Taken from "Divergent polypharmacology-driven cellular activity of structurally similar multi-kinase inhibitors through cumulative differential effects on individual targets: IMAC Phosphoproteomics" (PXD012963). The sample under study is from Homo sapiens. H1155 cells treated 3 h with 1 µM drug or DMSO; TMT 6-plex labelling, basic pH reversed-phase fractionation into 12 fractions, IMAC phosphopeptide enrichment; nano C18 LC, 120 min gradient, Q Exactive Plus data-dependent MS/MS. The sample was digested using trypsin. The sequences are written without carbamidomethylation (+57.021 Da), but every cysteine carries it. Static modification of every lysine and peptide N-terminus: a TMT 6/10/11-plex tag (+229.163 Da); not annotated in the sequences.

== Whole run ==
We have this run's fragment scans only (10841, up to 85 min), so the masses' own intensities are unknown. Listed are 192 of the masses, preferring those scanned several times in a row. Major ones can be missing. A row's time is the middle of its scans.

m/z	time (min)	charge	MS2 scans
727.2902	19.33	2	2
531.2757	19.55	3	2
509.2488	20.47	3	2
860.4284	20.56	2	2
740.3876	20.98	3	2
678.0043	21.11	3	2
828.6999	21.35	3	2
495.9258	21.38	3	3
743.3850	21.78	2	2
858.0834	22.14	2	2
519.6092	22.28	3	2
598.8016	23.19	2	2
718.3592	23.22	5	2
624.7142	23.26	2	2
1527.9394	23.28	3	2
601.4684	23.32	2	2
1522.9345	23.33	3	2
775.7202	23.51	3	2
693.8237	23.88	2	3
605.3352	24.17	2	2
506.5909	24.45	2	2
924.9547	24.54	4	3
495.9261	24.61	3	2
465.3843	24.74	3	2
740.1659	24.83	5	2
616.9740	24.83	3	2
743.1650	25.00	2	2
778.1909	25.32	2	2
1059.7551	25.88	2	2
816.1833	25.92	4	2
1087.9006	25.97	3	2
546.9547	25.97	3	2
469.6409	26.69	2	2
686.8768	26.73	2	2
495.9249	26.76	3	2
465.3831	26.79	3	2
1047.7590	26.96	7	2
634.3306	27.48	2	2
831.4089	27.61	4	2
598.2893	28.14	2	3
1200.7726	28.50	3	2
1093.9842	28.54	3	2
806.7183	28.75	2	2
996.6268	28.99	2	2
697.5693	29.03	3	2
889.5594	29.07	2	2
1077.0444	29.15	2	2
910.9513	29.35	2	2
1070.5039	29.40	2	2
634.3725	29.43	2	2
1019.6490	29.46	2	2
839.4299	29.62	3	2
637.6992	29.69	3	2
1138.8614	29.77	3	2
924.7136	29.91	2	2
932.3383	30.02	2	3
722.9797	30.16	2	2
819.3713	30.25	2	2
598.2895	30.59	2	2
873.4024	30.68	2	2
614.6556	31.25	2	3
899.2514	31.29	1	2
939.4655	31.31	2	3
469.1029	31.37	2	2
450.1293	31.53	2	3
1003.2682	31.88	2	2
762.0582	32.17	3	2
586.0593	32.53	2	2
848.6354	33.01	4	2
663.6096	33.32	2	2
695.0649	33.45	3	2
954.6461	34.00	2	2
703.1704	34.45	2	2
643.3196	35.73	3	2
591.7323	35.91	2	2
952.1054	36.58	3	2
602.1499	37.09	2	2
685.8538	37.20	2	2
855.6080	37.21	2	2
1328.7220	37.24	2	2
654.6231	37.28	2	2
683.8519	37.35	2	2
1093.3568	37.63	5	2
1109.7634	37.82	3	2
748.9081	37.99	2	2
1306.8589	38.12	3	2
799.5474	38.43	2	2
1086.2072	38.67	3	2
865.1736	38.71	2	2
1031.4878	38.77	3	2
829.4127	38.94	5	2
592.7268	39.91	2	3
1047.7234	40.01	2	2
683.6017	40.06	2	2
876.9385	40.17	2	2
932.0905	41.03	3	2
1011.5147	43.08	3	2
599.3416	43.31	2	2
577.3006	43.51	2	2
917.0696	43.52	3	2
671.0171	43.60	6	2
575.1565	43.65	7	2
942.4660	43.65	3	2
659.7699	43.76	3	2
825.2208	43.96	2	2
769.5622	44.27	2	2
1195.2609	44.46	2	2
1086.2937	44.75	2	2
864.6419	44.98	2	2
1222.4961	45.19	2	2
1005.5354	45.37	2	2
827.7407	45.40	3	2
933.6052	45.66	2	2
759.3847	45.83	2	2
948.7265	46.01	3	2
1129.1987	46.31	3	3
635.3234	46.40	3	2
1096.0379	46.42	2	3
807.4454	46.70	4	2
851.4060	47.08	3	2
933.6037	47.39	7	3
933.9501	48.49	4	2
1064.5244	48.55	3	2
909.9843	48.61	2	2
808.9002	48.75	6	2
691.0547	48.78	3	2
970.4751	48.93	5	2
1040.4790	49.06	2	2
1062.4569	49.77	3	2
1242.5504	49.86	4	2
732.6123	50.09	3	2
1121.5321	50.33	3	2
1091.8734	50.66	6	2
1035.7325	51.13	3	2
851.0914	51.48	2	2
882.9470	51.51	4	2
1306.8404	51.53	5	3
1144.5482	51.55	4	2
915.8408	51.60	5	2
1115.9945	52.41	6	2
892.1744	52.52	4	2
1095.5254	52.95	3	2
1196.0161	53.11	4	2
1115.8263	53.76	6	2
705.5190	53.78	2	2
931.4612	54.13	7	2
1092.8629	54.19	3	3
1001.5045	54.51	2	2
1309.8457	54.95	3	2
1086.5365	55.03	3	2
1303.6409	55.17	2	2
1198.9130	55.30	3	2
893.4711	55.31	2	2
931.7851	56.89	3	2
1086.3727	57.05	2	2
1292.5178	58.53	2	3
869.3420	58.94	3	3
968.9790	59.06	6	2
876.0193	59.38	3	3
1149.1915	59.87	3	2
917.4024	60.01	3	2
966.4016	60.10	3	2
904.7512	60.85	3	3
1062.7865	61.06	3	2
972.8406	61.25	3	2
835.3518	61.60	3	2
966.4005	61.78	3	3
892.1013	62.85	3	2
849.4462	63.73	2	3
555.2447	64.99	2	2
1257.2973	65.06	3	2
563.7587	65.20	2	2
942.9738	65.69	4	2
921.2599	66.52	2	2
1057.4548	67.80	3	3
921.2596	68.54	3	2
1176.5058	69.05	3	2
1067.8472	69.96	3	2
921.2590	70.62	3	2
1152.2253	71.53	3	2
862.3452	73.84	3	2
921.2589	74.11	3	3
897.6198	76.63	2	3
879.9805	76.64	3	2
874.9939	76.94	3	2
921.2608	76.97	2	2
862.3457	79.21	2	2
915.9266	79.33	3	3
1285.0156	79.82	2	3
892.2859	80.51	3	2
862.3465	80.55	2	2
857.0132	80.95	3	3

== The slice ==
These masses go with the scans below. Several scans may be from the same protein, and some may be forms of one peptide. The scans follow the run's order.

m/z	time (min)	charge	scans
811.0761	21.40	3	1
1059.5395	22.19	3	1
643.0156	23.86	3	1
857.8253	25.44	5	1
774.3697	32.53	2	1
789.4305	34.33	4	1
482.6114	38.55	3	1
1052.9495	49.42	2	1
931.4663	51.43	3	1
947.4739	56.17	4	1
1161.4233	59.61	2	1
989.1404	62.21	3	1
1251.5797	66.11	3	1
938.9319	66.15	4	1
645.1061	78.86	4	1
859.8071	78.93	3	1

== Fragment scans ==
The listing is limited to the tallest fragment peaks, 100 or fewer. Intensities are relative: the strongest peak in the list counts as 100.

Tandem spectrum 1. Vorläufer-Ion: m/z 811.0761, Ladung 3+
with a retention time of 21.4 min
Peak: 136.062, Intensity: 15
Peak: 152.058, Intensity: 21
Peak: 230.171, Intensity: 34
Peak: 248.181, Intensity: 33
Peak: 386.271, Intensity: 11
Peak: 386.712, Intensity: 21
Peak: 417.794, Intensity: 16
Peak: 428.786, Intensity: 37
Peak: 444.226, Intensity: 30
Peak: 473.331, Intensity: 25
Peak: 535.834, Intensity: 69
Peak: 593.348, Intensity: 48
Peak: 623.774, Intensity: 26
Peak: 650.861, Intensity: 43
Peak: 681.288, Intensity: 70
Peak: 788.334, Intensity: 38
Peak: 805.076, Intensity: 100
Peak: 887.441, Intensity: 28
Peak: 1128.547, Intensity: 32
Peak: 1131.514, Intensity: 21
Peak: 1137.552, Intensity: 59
Fragment annotation: 417.794 -> y3(2+) +TKK, 535.834 -> y5(2+) +VD[+21.9819], 593.348 -> y6(2+) +D, 650.861 -> y7(2+) +D, 386.271 -> b1 +R, 386.712 -> b5(2+), 887.441 -> b6 +D, 444.226 -> b6(2+), 1131.514 -> b8 +ED, 623.774 -> b9(2+) +D, 681.288 -> b10(2+) +D, 805.076 -> parent-H2O(3+), 230.171 -> tag ion
Peptide call: RAAEDDEDDDVDTKK plus a sodium ion in place of a proton (+21.982 Da), site not determined
Estimated confidence: very likely
Source protein: Prothymosin alpha (PTMA, P06454)

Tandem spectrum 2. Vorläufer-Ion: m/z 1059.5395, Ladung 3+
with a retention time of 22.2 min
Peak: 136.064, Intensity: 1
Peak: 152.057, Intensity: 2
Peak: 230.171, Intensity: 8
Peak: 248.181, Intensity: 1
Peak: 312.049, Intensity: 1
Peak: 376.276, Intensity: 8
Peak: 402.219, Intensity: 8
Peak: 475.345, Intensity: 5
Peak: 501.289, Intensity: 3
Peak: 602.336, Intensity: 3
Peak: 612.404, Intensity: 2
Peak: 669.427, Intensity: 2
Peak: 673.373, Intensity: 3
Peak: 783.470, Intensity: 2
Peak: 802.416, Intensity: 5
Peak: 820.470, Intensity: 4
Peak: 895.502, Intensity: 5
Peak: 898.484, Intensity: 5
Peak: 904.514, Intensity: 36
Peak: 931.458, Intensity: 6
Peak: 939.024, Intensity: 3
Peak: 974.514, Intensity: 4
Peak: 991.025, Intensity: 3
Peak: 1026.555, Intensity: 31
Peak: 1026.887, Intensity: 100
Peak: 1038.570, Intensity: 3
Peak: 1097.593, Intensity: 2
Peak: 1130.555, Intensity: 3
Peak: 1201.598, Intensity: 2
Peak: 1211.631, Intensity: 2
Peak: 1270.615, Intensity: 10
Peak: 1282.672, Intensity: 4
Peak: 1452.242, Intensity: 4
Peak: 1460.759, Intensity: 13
Fragment annotation: 376.276 -> y1 +K, 475.345 -> y2 +V, 612.404 -> y3 +H, 669.427 -> y4 +G, 783.470 -> y5 +N, 1097.593 -> y8 +GQE, 1211.631 -> y9 +N, 1282.672 -> y10 +A, 820.470 -> y11(2+) +K, 904.514 -> y13(2+) +PA, 402.219 -> b2 +GD, 501.289 -> b3 +V, 602.336 -> b4 +T, 673.373 -> b5 +A, 802.416 -> b6 +E, 931.458 -> b7 +E, 1130.555 -> b10 +AAG, 1201.598 -> b11 +A, 895.502 -> y13-H2O(2+), 939.024 -> y14-H3PO4(2+), 1038.570 -> y17-H3PO4(2+), 1270.615 -> b12-H3PO4, 898.484 -> b15-H3PO4(2+), 991.025 -> b17-H3PO4(2+), 1026.555 -> parent-H3PO4(3+), 230.171 -> tag ion, 1026.887 -> parent-H3PO4(3+) 13C
Peptide call: GDVTAEEAAGAS[+79.9663]PAKANGQENGHVK selected as M+1
Estimated confidence: near certain
Source protein: MARCKS-related protein (MARCKSL1, P49006)

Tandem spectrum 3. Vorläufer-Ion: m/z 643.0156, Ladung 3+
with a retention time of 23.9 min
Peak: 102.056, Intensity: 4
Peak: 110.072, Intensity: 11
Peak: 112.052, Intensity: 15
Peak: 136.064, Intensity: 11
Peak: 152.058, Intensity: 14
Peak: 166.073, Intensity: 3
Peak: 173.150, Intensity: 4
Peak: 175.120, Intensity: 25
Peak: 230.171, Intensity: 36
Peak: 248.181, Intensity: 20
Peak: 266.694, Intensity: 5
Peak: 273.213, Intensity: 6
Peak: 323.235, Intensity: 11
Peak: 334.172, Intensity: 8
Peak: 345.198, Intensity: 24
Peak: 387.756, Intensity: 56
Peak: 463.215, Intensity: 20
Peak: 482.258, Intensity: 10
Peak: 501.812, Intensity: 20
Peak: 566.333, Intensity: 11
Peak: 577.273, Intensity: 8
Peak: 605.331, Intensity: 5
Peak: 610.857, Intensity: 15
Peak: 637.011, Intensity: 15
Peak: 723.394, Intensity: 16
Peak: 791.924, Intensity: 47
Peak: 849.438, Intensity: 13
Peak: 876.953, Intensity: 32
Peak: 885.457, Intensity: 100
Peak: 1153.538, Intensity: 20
Fragment annotation: 175.120 -> y1 +R, 266.694 -> y2(2+) +K, 323.235 -> y3(2+) +L, 387.756 -> y4(2+) +E, 501.812 -> y6(2+) +LD, 566.333 -> y7(2+) +E, 723.394 -> y10(2+) +ANE, 791.924 -> y11(2+) +H, 345.198 -> b1 +D, 482.258 -> b2 +H, 334.172 -> b4(2+) +AN, 463.215 -> b6(2+) +EE, 1153.538 -> b8 +LD, 577.273 -> b8(2+), 637.011 -> parent-H2O(3+), 102.056 -> Imm-E, 110.072 -> Imm-H, 230.171 -> tag ion
Peptide call: DHANEELDELKR
Estimated confidence: near certain
Source protein: Golgin subfamily B member 1 (GOLGB1, Q14789)

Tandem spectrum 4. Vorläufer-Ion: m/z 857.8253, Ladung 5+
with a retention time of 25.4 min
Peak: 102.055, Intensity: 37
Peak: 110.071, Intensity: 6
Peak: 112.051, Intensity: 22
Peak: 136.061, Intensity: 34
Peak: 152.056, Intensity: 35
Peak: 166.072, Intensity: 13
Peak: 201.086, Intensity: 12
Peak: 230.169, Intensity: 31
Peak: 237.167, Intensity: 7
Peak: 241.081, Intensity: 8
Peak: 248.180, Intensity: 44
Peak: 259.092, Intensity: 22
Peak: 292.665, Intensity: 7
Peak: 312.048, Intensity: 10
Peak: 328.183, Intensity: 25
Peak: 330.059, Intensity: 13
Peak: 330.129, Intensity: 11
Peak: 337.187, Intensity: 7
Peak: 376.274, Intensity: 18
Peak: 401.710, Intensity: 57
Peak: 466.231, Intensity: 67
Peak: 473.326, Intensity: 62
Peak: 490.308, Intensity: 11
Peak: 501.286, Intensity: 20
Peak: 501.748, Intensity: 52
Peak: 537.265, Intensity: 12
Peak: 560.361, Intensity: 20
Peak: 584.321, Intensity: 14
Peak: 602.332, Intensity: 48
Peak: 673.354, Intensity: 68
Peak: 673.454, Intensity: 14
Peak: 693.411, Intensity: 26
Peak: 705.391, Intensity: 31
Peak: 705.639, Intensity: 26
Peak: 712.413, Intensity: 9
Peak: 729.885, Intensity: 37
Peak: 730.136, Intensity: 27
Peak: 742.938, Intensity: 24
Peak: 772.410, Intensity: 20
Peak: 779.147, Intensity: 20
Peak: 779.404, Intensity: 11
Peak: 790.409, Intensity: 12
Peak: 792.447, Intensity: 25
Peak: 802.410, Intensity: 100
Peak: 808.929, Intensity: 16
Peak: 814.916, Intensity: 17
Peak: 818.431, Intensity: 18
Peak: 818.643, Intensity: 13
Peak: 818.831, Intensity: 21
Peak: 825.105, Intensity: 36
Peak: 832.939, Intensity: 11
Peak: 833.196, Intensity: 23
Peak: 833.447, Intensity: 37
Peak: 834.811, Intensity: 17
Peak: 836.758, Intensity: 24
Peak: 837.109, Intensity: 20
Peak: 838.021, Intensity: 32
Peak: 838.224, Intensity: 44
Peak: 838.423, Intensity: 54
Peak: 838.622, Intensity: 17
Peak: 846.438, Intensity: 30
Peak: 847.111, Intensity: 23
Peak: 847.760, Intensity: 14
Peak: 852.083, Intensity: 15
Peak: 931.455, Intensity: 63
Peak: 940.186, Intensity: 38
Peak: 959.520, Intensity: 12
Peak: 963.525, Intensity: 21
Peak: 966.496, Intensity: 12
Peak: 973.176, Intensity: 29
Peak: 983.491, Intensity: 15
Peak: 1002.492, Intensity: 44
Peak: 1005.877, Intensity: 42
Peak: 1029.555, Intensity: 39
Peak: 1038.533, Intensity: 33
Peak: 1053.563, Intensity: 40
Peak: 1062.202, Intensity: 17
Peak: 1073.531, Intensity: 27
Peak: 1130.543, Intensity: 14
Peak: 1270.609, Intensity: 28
Fragment annotation: 376.274 -> y1 +K, 473.326 -> y2 +P, 237.167 -> y2(2+), 560.361 -> y3 +S, 501.286 -> b3 +GDV, 602.332 -> b4 +T, 802.410 -> b6 +AE, 931.455 -> b7 +E, 1002.492 -> b8 +A, 1073.531 -> b9 +A, 1130.543 -> b10 +G, 693.411 -> y9-H3PO4(2+), 742.938 -> y10-H3PO4(2+), 584.321 -> b4-H2O, 1270.609 -> b12-H3PO4, 838.021 -> parent-H3PO4(5+), 330.129 -> int(AEE), 712.413 -> int(PAKAN[+0.9840]), 102.055 -> Imm-E, 110.071 -> Imm-H, 230.169 -> tag ion, 838.224 -> parent-H3PO4(5+) 13C, 838.423 -> parent-H3PO4(5+) 13C2, 838.622 -> parent-H3PO4(5+) 13C3
Peptide call: GDVTAEEAAGAS[+79.9663]PAKAN[+0.9840]GQENGHVKS[+79.9663]NGDLSPK selected as M+1
Estimated confidence: toss-up
Other possibilities: GDVTAEEAAGAS[+79.9663]PAKANGQEN[+0.9840]GHVKS[+79.9663]NGDLSPK selected as M+1 [toss-up]; GDVTAEEAAGAS[+79.9663]PAKANGQENGHVKS[+79.9663]NGDLSPK selected as M+2 [long shot]
A deamidated peptide is hard to tell from a heavier isotope of the unmodified one.
Source protein: MARCKS-related protein (MARCKSL1, P49006)

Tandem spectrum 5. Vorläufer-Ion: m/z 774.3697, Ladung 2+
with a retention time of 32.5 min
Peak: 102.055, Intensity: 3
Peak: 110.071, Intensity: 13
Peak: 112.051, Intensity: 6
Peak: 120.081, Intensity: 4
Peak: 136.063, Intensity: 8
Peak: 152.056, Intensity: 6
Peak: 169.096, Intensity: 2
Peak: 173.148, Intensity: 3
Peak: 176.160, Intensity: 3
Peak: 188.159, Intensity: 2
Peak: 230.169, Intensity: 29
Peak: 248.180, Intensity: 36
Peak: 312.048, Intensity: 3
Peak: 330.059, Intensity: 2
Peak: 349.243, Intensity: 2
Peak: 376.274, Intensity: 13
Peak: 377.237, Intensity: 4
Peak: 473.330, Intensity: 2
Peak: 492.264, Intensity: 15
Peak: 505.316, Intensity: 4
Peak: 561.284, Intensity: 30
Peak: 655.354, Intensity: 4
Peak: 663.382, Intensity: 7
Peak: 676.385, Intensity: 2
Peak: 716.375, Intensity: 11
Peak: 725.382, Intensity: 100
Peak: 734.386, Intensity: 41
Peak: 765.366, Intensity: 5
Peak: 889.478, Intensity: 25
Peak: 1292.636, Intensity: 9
Fragment annotation: 376.274 -> y1 +K, 505.316 -> y2 +E, 663.382 -> y4 +SA, 889.478 -> y6 +PE, 377.237 -> b1 +F, 492.264 -> b2 +D, 561.284 -> b3-H3PO4, 349.243 -> a1, 725.382 -> parent-H3PO4(2+), 765.366 -> parent-H2O(2+), 102.055 -> Imm-E, 120.081 -> Imm-F, 230.169 -> tag ion
Peptide call: FDS[+79.9663]PESAEK
Estimated confidence: near certain
Source protein: Myelin expression factor 2 (MYEF2, Q9P2K5)

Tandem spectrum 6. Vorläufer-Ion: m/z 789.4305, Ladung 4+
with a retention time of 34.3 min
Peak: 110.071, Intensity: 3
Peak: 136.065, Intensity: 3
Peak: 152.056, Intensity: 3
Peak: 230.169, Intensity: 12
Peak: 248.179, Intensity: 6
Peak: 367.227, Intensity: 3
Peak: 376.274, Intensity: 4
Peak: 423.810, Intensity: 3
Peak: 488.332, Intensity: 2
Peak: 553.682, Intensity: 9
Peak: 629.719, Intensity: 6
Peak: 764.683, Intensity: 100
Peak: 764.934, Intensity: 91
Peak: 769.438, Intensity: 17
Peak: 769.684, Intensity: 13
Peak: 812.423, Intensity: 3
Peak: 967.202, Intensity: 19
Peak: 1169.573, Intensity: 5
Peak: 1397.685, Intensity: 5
Fragment annotation: 376.274 -> y1 +K, 423.810 -> y3(2+) +IK, 488.332 -> y4(2+) +E, 367.227 -> b1 +H, 812.423 -> b5, 1169.573 -> b8 +LED, 1397.685 -> b10 +LD, 764.683 -> parent-H3PO4(4+), 110.071 -> Imm-H, 230.169 -> tag ion, 764.934 -> parent-H3PO4(4+) 13C
Peptide call: HSNLMLEDLDKS[+79.9663]QEEIKK selected as M+1
Estimated confidence: very likely
Source protein: Protein 4.1 (EPB41, P11171)

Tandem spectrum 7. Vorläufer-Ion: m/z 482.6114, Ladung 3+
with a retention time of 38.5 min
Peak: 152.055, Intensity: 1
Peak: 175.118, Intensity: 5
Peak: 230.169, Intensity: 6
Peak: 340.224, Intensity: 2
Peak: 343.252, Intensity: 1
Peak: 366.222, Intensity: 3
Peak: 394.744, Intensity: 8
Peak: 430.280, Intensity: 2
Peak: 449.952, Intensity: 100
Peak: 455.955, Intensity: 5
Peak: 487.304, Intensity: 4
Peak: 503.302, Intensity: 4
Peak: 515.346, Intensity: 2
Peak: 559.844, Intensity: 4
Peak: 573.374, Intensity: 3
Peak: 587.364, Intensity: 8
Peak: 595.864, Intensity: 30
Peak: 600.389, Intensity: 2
Fragment annotation: 175.118 -> y1 +R, 340.224 -> y3(2+) +FK, 343.252 -> b1 +L, 430.280 -> b2 +S, 487.304 -> b3 +G, 600.389 -> b4 +L, 515.346 -> y2-NH3, 503.302 -> y7-H3PO4(2+), 587.364 -> b7-H3PO4(2+), 449.952 -> parent-H3PO4(3+), 230.169 -> tag ion
Peptide call: LSGLS[+79.9663]FKR
Estimated confidence: very likely
Source protein: MARCKS-related protein (MARCKSL1, P49006)

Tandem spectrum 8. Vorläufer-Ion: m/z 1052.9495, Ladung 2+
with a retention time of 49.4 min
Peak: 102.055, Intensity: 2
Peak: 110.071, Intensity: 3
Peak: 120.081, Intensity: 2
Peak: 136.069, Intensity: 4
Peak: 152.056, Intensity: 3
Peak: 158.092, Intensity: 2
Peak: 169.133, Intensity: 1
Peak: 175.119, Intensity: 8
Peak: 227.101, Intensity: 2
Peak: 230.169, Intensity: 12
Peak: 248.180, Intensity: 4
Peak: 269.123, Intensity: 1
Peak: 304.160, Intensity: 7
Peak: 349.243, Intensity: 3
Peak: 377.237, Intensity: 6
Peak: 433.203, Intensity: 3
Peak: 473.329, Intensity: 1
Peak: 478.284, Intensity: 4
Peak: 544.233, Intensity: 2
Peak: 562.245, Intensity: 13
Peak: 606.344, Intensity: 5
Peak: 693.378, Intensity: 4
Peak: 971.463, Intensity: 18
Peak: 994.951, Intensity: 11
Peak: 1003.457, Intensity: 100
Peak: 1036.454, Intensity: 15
Fragment annotation: 175.119 -> y1 +R, 304.160 -> y2 +E, 433.203 -> y3 +E, 562.245 -> y4 +E, 377.237 -> b1 +F, 478.284 -> b2 +T, 606.344 -> b3 +Q, 693.378 -> b4 +S, 971.463 -> b6 +YD, 158.092 -> y1-NH3, 544.233 -> y4-H2O, 1036.454 -> y8-H3PO4, 349.243 -> a1, 102.055 -> Imm-E, 120.081 -> Imm-F, 230.169 -> tag ion
Peptide call: FTQSYDYLT[+79.9663]DEEER
Estimated confidence: near certain
Source protein: RUN domain-containing protein 3A (RUNDC3A, Q59EK9)

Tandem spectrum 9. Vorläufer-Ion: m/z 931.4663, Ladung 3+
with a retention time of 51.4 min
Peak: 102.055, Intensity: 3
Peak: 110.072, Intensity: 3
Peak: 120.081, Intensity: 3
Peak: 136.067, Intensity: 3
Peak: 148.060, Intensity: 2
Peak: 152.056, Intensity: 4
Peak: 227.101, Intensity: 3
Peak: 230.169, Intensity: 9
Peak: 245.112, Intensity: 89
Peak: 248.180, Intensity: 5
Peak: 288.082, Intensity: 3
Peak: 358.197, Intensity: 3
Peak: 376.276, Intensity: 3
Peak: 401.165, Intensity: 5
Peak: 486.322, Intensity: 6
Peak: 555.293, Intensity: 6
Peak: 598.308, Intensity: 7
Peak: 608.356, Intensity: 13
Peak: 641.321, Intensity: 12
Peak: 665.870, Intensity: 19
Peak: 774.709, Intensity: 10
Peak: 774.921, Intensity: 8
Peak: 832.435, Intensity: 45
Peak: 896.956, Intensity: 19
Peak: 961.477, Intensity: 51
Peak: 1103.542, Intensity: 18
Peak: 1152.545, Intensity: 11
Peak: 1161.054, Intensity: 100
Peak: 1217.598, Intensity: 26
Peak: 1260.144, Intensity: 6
Fragment annotation: 148.060 -> y1 +E, 245.112 -> y2 +P, 358.197 -> y3 +L, 486.322 -> b4(2+), 608.356 -> b6(2+) +ED, 665.870 -> b7(2+) +D, 774.921 -> b9(2+) +FA, 832.435 -> b10(2+) +D, 896.956 -> b11(2+) +E, 961.477 -> b12(2+) +E, 227.101 -> y2-H2O, 1152.545 -> b16-H2O(2+), 288.082 -> int(GDD), 401.165 -> int(LGDD), 102.055 -> Imm-E, 120.081 -> Imm-F, 230.169 -> tag ion
Peptide call: KRIDEDDFADEELGDDLLPE
Estimated confidence: near certain
Source protein: Intraflagellar transport protein 88 homolog (IFT88, Q13099)

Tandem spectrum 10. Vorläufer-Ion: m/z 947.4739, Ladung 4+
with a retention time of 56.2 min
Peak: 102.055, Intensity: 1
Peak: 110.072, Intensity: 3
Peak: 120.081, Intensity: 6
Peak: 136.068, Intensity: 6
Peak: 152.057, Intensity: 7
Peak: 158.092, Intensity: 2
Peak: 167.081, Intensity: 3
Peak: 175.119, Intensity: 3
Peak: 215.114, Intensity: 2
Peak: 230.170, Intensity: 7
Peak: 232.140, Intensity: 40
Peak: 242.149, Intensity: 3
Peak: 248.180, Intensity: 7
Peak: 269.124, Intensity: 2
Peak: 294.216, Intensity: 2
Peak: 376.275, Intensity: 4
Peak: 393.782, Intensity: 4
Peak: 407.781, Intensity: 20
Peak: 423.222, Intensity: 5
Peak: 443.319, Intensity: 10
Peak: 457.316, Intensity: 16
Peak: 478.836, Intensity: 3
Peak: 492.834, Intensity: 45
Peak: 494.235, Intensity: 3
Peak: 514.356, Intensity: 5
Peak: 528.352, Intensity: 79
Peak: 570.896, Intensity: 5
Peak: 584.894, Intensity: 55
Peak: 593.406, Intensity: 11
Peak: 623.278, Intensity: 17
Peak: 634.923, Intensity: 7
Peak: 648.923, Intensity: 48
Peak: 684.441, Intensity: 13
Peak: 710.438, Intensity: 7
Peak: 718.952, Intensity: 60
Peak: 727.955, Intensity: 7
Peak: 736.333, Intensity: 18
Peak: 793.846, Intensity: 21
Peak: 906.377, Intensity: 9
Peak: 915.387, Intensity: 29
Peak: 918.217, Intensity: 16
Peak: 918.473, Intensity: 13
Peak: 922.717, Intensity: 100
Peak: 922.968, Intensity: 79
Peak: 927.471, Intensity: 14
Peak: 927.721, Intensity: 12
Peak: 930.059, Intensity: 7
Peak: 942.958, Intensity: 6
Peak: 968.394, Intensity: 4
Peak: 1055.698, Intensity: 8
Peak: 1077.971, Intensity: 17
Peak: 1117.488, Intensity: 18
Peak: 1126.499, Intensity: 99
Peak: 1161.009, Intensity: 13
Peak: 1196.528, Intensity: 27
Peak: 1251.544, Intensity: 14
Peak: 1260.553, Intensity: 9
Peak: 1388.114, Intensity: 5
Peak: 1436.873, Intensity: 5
Fragment annotation: 175.119 -> y1 +R, 232.140 -> y2 +G, 494.235 -> y4 +FD, 623.278 -> y5 +E, 736.333 -> y12(2+), 793.846 -> y13(2+) +D, 915.387 -> y15(2+) +QD, 1077.971 -> y18(2+) +PLD, 1126.499 -> y19(2+) +P, 294.216 -> b1(2+) +K, 407.781 -> b3(2+) +VQ, 457.316 -> b4(2+) +V, 492.834 -> b5(2+) +A, 1055.698 -> b6 +A, 528.352 -> b6(2+), 584.894 -> b7(2+) +L, 648.923 -> b8(2+) +Q, 684.441 -> b9(2+) +A, 158.092 -> y1-NH3, 215.114 -> y2-NH3, 906.377 -> y15-H2O(2+), 1117.488 -> y19-H2O(2+), 1161.009 -> y20-H3PO4(2+), 1196.528 -> y21-H3PO4(2+), 1260.553 -> y22-H3PO4(2+), 718.952 -> b10-H3PO4(2+), 930.059 -> b14-H3PO4(2+), 922.717 -> parent-H3PO4(4+), 942.958 -> parent-NH3(4+), 242.149 -> int(LQ), 423.222 -> int(PPLD), 102.055 -> Imm-E, 120.081 -> Imm-F, 230.170 -> tag ion, 922.968 -> parent-H3PO4(4+) 13C
Peptide call: KVQVAALQAS[+79.9663]PPLDQDDRAFEVMDEFDGR selected as M+1
Estimated confidence: near certain
Source protein: Tight junction protein 2 (TJP2, Q9UDY2)

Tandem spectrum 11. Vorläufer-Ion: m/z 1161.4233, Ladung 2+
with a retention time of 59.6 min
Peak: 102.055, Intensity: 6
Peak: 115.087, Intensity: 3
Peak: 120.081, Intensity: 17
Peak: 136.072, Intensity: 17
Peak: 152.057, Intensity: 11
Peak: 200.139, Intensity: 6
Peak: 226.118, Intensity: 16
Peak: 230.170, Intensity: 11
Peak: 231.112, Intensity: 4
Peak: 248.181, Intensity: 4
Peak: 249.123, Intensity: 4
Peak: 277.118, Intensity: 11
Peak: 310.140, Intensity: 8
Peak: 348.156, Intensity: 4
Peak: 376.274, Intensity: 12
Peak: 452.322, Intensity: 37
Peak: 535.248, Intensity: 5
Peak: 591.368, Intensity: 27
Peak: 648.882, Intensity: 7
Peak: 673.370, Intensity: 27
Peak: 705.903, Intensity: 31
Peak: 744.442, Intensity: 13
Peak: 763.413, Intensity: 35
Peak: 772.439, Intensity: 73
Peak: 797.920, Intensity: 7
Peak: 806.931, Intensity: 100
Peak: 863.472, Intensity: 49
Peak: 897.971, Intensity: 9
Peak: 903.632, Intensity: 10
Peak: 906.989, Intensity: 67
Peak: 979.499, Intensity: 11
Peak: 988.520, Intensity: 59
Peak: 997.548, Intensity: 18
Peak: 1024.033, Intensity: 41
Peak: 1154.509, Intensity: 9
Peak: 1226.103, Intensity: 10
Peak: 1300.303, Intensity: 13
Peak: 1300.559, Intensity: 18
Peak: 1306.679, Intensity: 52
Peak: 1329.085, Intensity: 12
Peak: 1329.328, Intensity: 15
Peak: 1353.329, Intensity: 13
Fragment annotation: nothing assigned
Peptide call: no reliable match

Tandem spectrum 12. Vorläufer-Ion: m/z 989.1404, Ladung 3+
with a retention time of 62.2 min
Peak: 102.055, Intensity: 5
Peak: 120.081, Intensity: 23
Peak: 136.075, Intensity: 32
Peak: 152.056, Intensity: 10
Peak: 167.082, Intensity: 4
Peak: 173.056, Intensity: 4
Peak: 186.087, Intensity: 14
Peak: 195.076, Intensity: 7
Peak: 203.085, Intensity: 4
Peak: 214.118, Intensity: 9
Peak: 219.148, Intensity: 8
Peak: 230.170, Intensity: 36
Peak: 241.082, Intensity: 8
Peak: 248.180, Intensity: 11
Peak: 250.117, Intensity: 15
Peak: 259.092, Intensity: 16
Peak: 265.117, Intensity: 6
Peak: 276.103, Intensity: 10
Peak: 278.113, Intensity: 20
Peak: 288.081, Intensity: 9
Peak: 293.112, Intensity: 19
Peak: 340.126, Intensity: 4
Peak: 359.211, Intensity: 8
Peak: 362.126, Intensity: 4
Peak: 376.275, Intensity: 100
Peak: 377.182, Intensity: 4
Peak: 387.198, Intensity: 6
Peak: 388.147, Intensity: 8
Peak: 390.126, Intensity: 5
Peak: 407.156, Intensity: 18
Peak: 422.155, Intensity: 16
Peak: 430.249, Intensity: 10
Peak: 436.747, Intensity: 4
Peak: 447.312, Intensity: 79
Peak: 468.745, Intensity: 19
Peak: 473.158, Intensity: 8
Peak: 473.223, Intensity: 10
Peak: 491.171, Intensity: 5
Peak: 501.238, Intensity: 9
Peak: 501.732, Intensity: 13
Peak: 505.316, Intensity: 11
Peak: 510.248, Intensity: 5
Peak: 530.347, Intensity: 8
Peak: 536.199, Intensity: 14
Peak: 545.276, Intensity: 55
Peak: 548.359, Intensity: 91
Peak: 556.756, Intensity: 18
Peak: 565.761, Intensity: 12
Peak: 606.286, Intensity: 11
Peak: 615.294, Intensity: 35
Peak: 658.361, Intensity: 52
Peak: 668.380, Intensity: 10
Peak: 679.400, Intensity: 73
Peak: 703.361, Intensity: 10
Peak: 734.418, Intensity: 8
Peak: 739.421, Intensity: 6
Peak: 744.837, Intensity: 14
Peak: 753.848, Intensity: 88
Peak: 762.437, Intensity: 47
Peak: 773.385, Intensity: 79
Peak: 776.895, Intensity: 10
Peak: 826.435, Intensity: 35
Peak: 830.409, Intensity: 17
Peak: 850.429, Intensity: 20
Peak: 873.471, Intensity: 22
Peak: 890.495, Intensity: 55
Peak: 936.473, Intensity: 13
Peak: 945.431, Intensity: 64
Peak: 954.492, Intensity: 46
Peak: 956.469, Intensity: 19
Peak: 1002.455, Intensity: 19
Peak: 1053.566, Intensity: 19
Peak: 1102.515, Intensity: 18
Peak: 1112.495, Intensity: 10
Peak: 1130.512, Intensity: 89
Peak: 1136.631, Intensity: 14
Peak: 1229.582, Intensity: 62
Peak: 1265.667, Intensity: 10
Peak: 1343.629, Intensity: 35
Fragment annotation: nothing assigned
Peptide call: no peptide assigned

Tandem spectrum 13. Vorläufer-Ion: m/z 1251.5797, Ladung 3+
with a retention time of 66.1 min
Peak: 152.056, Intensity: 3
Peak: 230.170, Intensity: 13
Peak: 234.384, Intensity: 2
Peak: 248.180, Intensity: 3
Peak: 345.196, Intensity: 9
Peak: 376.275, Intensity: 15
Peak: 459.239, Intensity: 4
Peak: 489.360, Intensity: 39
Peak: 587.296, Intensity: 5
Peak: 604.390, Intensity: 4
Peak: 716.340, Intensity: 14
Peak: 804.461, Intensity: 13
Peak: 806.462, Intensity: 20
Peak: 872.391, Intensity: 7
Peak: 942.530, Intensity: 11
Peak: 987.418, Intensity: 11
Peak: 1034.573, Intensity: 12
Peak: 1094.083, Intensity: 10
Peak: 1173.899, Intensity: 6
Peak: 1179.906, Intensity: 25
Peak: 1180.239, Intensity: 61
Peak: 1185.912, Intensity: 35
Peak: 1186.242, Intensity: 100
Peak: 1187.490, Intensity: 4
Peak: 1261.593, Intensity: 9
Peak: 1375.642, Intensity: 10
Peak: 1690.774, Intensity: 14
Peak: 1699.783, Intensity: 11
Fragment annotation: 376.275 -> y1 +K, 489.360 -> y2 +I, 604.390 -> y3 +D, 806.462 -> y5 +AM, 1034.573 -> y7 +LD, 804.461 -> y10(2+) +KTD, 942.530 -> y12(2+) +YI, 1094.083 -> y15(2+) +SSE, 345.196 -> b1 +D, 459.239 -> b2 +N, 587.296 -> b3 +Q, 716.340 -> b4 +E, 872.391 -> b6-H3PO4, 987.418 -> b7-H3PO4, 1187.490 -> b9-H3PO4, 230.170 -> tag ion
Peptide call: DNQESS[+79.9663]DAELS[+79.9663]SSEYIKTDLDAMDIK selected as M+1
Estimated confidence: toss-up
Other possibilities: DNQES[+79.9663]SDAELS[+79.9663]SSEYIKTDLDAMDIK selected as M+1 [long shot]; DNQESS[+79.9663]DAELSS[+79.9663]SEYIKTDLDAMDIK selected as M+1 [long shot]; DNQESS[+79.9663]DAELSSS[+79.9663]EYIKTDLDAMDIK selected as M+1 [long shot]
The fragments leave the site open.
Source protein: Chromosome alignment-maintaining phosphoprotein 1 (CHAMP1, Q96JM3)

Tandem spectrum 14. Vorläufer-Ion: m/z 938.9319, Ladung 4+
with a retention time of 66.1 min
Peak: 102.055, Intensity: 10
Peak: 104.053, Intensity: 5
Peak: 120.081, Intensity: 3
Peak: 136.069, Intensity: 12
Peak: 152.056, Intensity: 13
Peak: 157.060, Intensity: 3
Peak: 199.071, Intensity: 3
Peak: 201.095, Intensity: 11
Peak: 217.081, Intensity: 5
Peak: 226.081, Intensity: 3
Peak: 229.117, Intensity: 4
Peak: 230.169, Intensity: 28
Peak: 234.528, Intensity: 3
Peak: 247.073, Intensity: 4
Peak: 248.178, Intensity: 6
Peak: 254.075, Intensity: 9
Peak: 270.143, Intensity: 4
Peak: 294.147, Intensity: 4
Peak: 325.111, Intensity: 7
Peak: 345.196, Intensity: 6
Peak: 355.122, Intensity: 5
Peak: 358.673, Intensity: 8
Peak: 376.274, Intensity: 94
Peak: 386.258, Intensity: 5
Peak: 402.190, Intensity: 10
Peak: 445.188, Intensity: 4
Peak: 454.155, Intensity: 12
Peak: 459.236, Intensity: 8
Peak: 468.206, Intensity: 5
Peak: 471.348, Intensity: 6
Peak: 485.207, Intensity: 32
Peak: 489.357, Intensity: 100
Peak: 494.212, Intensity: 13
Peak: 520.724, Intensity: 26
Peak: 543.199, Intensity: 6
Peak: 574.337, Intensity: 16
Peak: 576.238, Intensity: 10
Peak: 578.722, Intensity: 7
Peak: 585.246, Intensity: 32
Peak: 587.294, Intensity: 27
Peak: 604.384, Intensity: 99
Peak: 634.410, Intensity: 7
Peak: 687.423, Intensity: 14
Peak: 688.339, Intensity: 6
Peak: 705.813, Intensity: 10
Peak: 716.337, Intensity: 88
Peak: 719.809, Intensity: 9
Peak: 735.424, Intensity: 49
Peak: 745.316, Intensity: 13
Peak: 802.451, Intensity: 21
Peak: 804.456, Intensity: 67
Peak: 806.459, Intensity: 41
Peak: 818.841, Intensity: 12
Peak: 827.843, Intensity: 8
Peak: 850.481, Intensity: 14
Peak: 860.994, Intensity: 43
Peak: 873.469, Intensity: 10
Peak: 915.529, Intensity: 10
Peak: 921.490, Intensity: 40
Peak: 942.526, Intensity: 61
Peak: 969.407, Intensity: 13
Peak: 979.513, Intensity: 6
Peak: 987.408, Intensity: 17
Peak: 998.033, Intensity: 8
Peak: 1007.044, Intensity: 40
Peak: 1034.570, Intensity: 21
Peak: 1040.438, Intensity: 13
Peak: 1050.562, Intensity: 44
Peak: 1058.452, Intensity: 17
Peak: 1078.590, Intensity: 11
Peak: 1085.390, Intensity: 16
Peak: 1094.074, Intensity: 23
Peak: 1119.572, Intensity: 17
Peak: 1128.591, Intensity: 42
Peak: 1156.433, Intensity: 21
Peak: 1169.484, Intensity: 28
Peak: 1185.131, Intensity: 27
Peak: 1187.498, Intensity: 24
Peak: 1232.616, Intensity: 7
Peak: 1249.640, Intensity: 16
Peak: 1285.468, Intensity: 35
Fragment annotation: 376.274 -> y1 +K, 489.357 -> y2 +I, 604.384 -> y3 +D, 735.424 -> y4 +M, 806.459 -> y5 +A, 921.490 -> y6 +D, 1034.570 -> y7 +L, 804.456 -> y10(2+) +KTD, 860.994 -> y11(2+) +I, 574.337 -> y11(3+), 942.526 -> y12(2+) +Y, 1007.044 -> y13(2+) +E, 1050.562 -> y14(2+) +S, 1094.074 -> y15(2+) +S, 345.196 -> b1 +D, 459.236 -> b2 +N, 587.294 -> b3 +Q, 716.337 -> b4 +E, 1085.390 -> b7 +SS[+79.9663]D, 1156.433 -> b8 +A, 1285.468 -> b9 +E, 471.348 -> y2-H2O, 998.033 -> y13-H2O(2+), 1128.591 -> y16-H3PO4(2+), 1185.131 -> y17-H3PO4(2+), 1249.640 -> y18-H3PO4(2+), 987.408 -> b7-H3PO4, 1058.452 -> b8-H3PO4, 1187.498 -> b9-H3PO4, 688.339 -> a4, 199.071 -> int(ES-H2O), 217.081 -> int(ES), 229.117 -> int(DL), 247.073 -> int(MD), 445.188 -> int(TDLD), 634.410 -> int(YIK), 687.423 -> int(IKTD), 102.055 -> Imm-E, 104.053 -> Imm-M, 230.169 -> tag ion
Peptide call: DNQESS[+79.9663]DAELS[+79.9663]SSEYIKTDLDAMDIK selected as M+1
Estimated confidence: likely
Other possibilities: DNQESS[+79.9663]DAELSS[+79.9663]SEYIKTDLDAMDIK selected as M+1 [long shot]; DNQES[+79.9663]SDAELS[+79.9663]SSEYIKTDLDAMDIK selected as M+1 [long shot]
The fragments leave the site open.
Source protein: Chromosome alignment-maintaining phosphoprotein 1 (CHAMP1, Q96JM3)

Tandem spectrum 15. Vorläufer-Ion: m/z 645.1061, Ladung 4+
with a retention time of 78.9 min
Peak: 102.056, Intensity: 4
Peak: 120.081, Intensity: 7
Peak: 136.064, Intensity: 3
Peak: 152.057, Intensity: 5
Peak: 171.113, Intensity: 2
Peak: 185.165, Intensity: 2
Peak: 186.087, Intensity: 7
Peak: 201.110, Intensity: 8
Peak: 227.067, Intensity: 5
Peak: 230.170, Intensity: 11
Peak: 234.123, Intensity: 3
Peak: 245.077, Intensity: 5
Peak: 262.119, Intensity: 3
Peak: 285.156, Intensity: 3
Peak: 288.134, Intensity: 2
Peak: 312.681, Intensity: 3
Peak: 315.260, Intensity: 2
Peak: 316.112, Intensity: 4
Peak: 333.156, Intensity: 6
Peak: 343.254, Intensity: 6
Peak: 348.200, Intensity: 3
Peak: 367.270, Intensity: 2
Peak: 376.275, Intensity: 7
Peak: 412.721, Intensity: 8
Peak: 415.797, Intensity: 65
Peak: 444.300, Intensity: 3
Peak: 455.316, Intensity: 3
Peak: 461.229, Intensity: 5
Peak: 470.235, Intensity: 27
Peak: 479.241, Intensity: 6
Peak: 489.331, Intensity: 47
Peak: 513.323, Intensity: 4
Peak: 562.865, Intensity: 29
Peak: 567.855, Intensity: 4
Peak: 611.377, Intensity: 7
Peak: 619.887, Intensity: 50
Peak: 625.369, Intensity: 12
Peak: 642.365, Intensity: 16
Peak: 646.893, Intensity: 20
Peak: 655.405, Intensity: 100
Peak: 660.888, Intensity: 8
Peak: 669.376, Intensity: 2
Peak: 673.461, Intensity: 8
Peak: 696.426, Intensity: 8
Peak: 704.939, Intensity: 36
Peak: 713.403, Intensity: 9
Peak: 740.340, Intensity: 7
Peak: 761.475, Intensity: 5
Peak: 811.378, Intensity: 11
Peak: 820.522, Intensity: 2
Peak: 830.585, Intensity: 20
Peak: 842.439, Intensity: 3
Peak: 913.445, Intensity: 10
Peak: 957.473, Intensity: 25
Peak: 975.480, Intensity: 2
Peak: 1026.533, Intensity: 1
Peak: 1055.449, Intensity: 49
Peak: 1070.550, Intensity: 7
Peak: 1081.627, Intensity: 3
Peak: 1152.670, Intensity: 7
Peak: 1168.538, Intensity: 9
Fragment annotation: 376.275 -> y1 +K, 367.270 -> y2(2+) +K, 830.585 -> y3 +P, 415.797 -> y3(2+), 489.331 -> y4(2+) +F, 562.865 -> y5(2+) +F, 619.887 -> y6(2+) +N, 655.405 -> y7(2+) +A, 704.939 -> y8(2+) +V, 761.475 -> y9(2+) +L, 343.254 -> b1 +I, 444.300 -> b2 +T, 740.340 -> b4 +S[+79.9663]E, 811.378 -> b5 +A, 1055.449 -> b7 +ED, 1168.538 -> b8 +L, 611.377 -> y6-NH3(2+), 646.893 -> y7-NH3(2+), 696.426 -> y8-NH3(2+), 513.323 -> b3-H3PO4, 642.365 -> b4-H3PO4, 713.403 -> b5-H3PO4, 842.439 -> b6-H3PO4, 957.473 -> b7-H3PO4, 1070.550 -> b8-H3PO4, 315.260 -> a1, 171.113 -> int(VA), 186.087 -> int(AN), 227.067 -> int(ED-H2O), 234.123 -> int(NF-CO), 245.077 -> int(ED), 262.119 -> int(NF), 285.156 -> int(VAN), 316.112 -> int(AED), 333.156 -> int(ANF), 455.316 -> int(PK), 102.056 -> Imm-E, 120.081 -> Imm-F, 230.170 -> tag ion
Peptide call: ITS[+79.9663]EAEDLVANFFPKK selected as M+1
Estimated confidence: very likely
Source protein: Proteasome activator complex subunit 3 (PSME3, P61289)

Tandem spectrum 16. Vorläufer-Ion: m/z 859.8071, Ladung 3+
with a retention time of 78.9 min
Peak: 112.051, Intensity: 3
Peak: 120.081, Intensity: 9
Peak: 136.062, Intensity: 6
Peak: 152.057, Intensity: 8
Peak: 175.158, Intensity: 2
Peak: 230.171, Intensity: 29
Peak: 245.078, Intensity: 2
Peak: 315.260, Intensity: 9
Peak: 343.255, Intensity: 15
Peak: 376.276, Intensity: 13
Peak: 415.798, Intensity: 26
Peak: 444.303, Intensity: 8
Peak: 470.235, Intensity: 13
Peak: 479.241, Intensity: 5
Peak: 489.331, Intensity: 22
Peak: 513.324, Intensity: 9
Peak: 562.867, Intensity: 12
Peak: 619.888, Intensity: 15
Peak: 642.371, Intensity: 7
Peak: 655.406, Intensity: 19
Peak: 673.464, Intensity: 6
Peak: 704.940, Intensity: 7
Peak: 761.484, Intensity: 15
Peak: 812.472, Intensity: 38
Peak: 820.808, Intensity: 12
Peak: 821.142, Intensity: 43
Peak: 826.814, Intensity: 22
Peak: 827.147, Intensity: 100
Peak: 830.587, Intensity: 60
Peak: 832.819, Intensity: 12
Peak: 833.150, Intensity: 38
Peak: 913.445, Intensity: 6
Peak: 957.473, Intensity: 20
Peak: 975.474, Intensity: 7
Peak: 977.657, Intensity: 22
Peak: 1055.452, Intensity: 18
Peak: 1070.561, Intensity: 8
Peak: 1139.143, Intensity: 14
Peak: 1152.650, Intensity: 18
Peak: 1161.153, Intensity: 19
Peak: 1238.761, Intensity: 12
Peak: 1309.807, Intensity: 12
Fragment annotation: 376.276 -> y1 +K, 830.587 -> y3 +PK, 415.798 -> y3(2+), 977.657 -> y4 +F, 489.331 -> y4(2+), 562.867 -> y5(2+) +F, 1238.761 -> y6 +N, 619.888 -> y6(2+), 1309.807 -> y7 +A, 655.406 -> y7(2+), 704.940 -> y8(2+) +V, 761.484 -> y9(2+) +L, 343.255 -> b1 +I, 444.303 -> b2 +T, 1055.452 -> b7, 513.324 -> b3-H3PO4, 642.371 -> b4-H3PO4, 957.473 -> b7-H3PO4, 1070.561 -> b8-H3PO4, 315.260 -> a1, 826.814 -> parent-H3PO4(3+), 245.078 -> int(ED), 120.081 -> Imm-F, 230.171 -> tag ion, 827.147 -> parent-H3PO4(3+) 13C
Peptide call: ITS[+79.9663]EAEDLVANFFPKK selected as M+1
Estimated confidence: near certain
Source protein: Proteasome activator complex subunit 3 (PSME3, P61289)

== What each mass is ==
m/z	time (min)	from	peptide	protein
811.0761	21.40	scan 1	RAAEDDEDDDVDTKK and a sodium ion in place of a proton (+21.982 Da), position not fixed by the fragments	PTMA
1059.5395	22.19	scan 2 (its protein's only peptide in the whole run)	GDVTAEEAAGAS[+79.9663]PAKANGQENGHVK selected as M+1	MARCKSL1 (rests on one peptide)
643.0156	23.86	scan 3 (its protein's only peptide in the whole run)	DHANEELDELKR	GOLGB1 (rests on one peptide)
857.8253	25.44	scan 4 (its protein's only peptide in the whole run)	GDVTAEEAAGAS[+79.9663]PAKAN[+0.9840]GQENGHVKS[+79.9663]NGDLSPK selected as M+1 (uncertain)	MARCKSL1 (rests on one peptide)
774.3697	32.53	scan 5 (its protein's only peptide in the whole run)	FDS[+79.9663]PESAEK	MYEF2 (rests on one peptide)
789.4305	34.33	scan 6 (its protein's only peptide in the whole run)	HSNLMLEDLDKS[+79.9663]QEEIKK selected as M+1	EPB41 (rests on one peptide)
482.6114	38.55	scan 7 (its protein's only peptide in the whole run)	LSGLS[+79.9663]FKR	MARCKSL1 (rests on one peptide)
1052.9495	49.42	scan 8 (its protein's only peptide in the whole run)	FTQSYDYLT[+79.9663]DEEER	RUNDC3A (rests on one peptide)
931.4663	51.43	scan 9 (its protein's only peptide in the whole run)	KRIDEDDFADEELGDDLLPE	IFT88 (rests on one peptide)
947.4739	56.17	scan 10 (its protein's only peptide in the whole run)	KVQVAALQAS[+79.9663]PPLDQDDRAFEVMDEFDGR selected as M+1	TJP2 (rests on one peptide)
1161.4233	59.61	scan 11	not assigned	-
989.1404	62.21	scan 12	not assigned	-
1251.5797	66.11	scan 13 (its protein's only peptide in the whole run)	DNQESS[+79.9663]DAELS[+79.9663]SSEYIKTDLDAMDIK selected as M+1 (site uncertain)	CHAMP1 (rests on one peptide)
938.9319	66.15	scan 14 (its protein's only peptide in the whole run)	DNQESS[+79.9663]DAELS[+79.9663]SSEYIKTDLDAMDIK selected as M+1 (site uncertain)	CHAMP1 (rests on one peptide)
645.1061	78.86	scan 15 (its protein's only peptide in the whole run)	ITS[+79.9663]EAEDLVANFFPKK selected as M+1	PSME3 (rests on one peptide)
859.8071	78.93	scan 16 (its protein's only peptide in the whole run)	ITS[+79.9663]EAEDLVANFFPKK selected as M+1	PSME3 (rests on one peptide)

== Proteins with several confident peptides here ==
- Scans 2, 4 and 7: 3 peptides of MARCKS-related protein (MARCKSL1, P49006). These scans cover residues 11-43 and 100-107 of its 195 residues.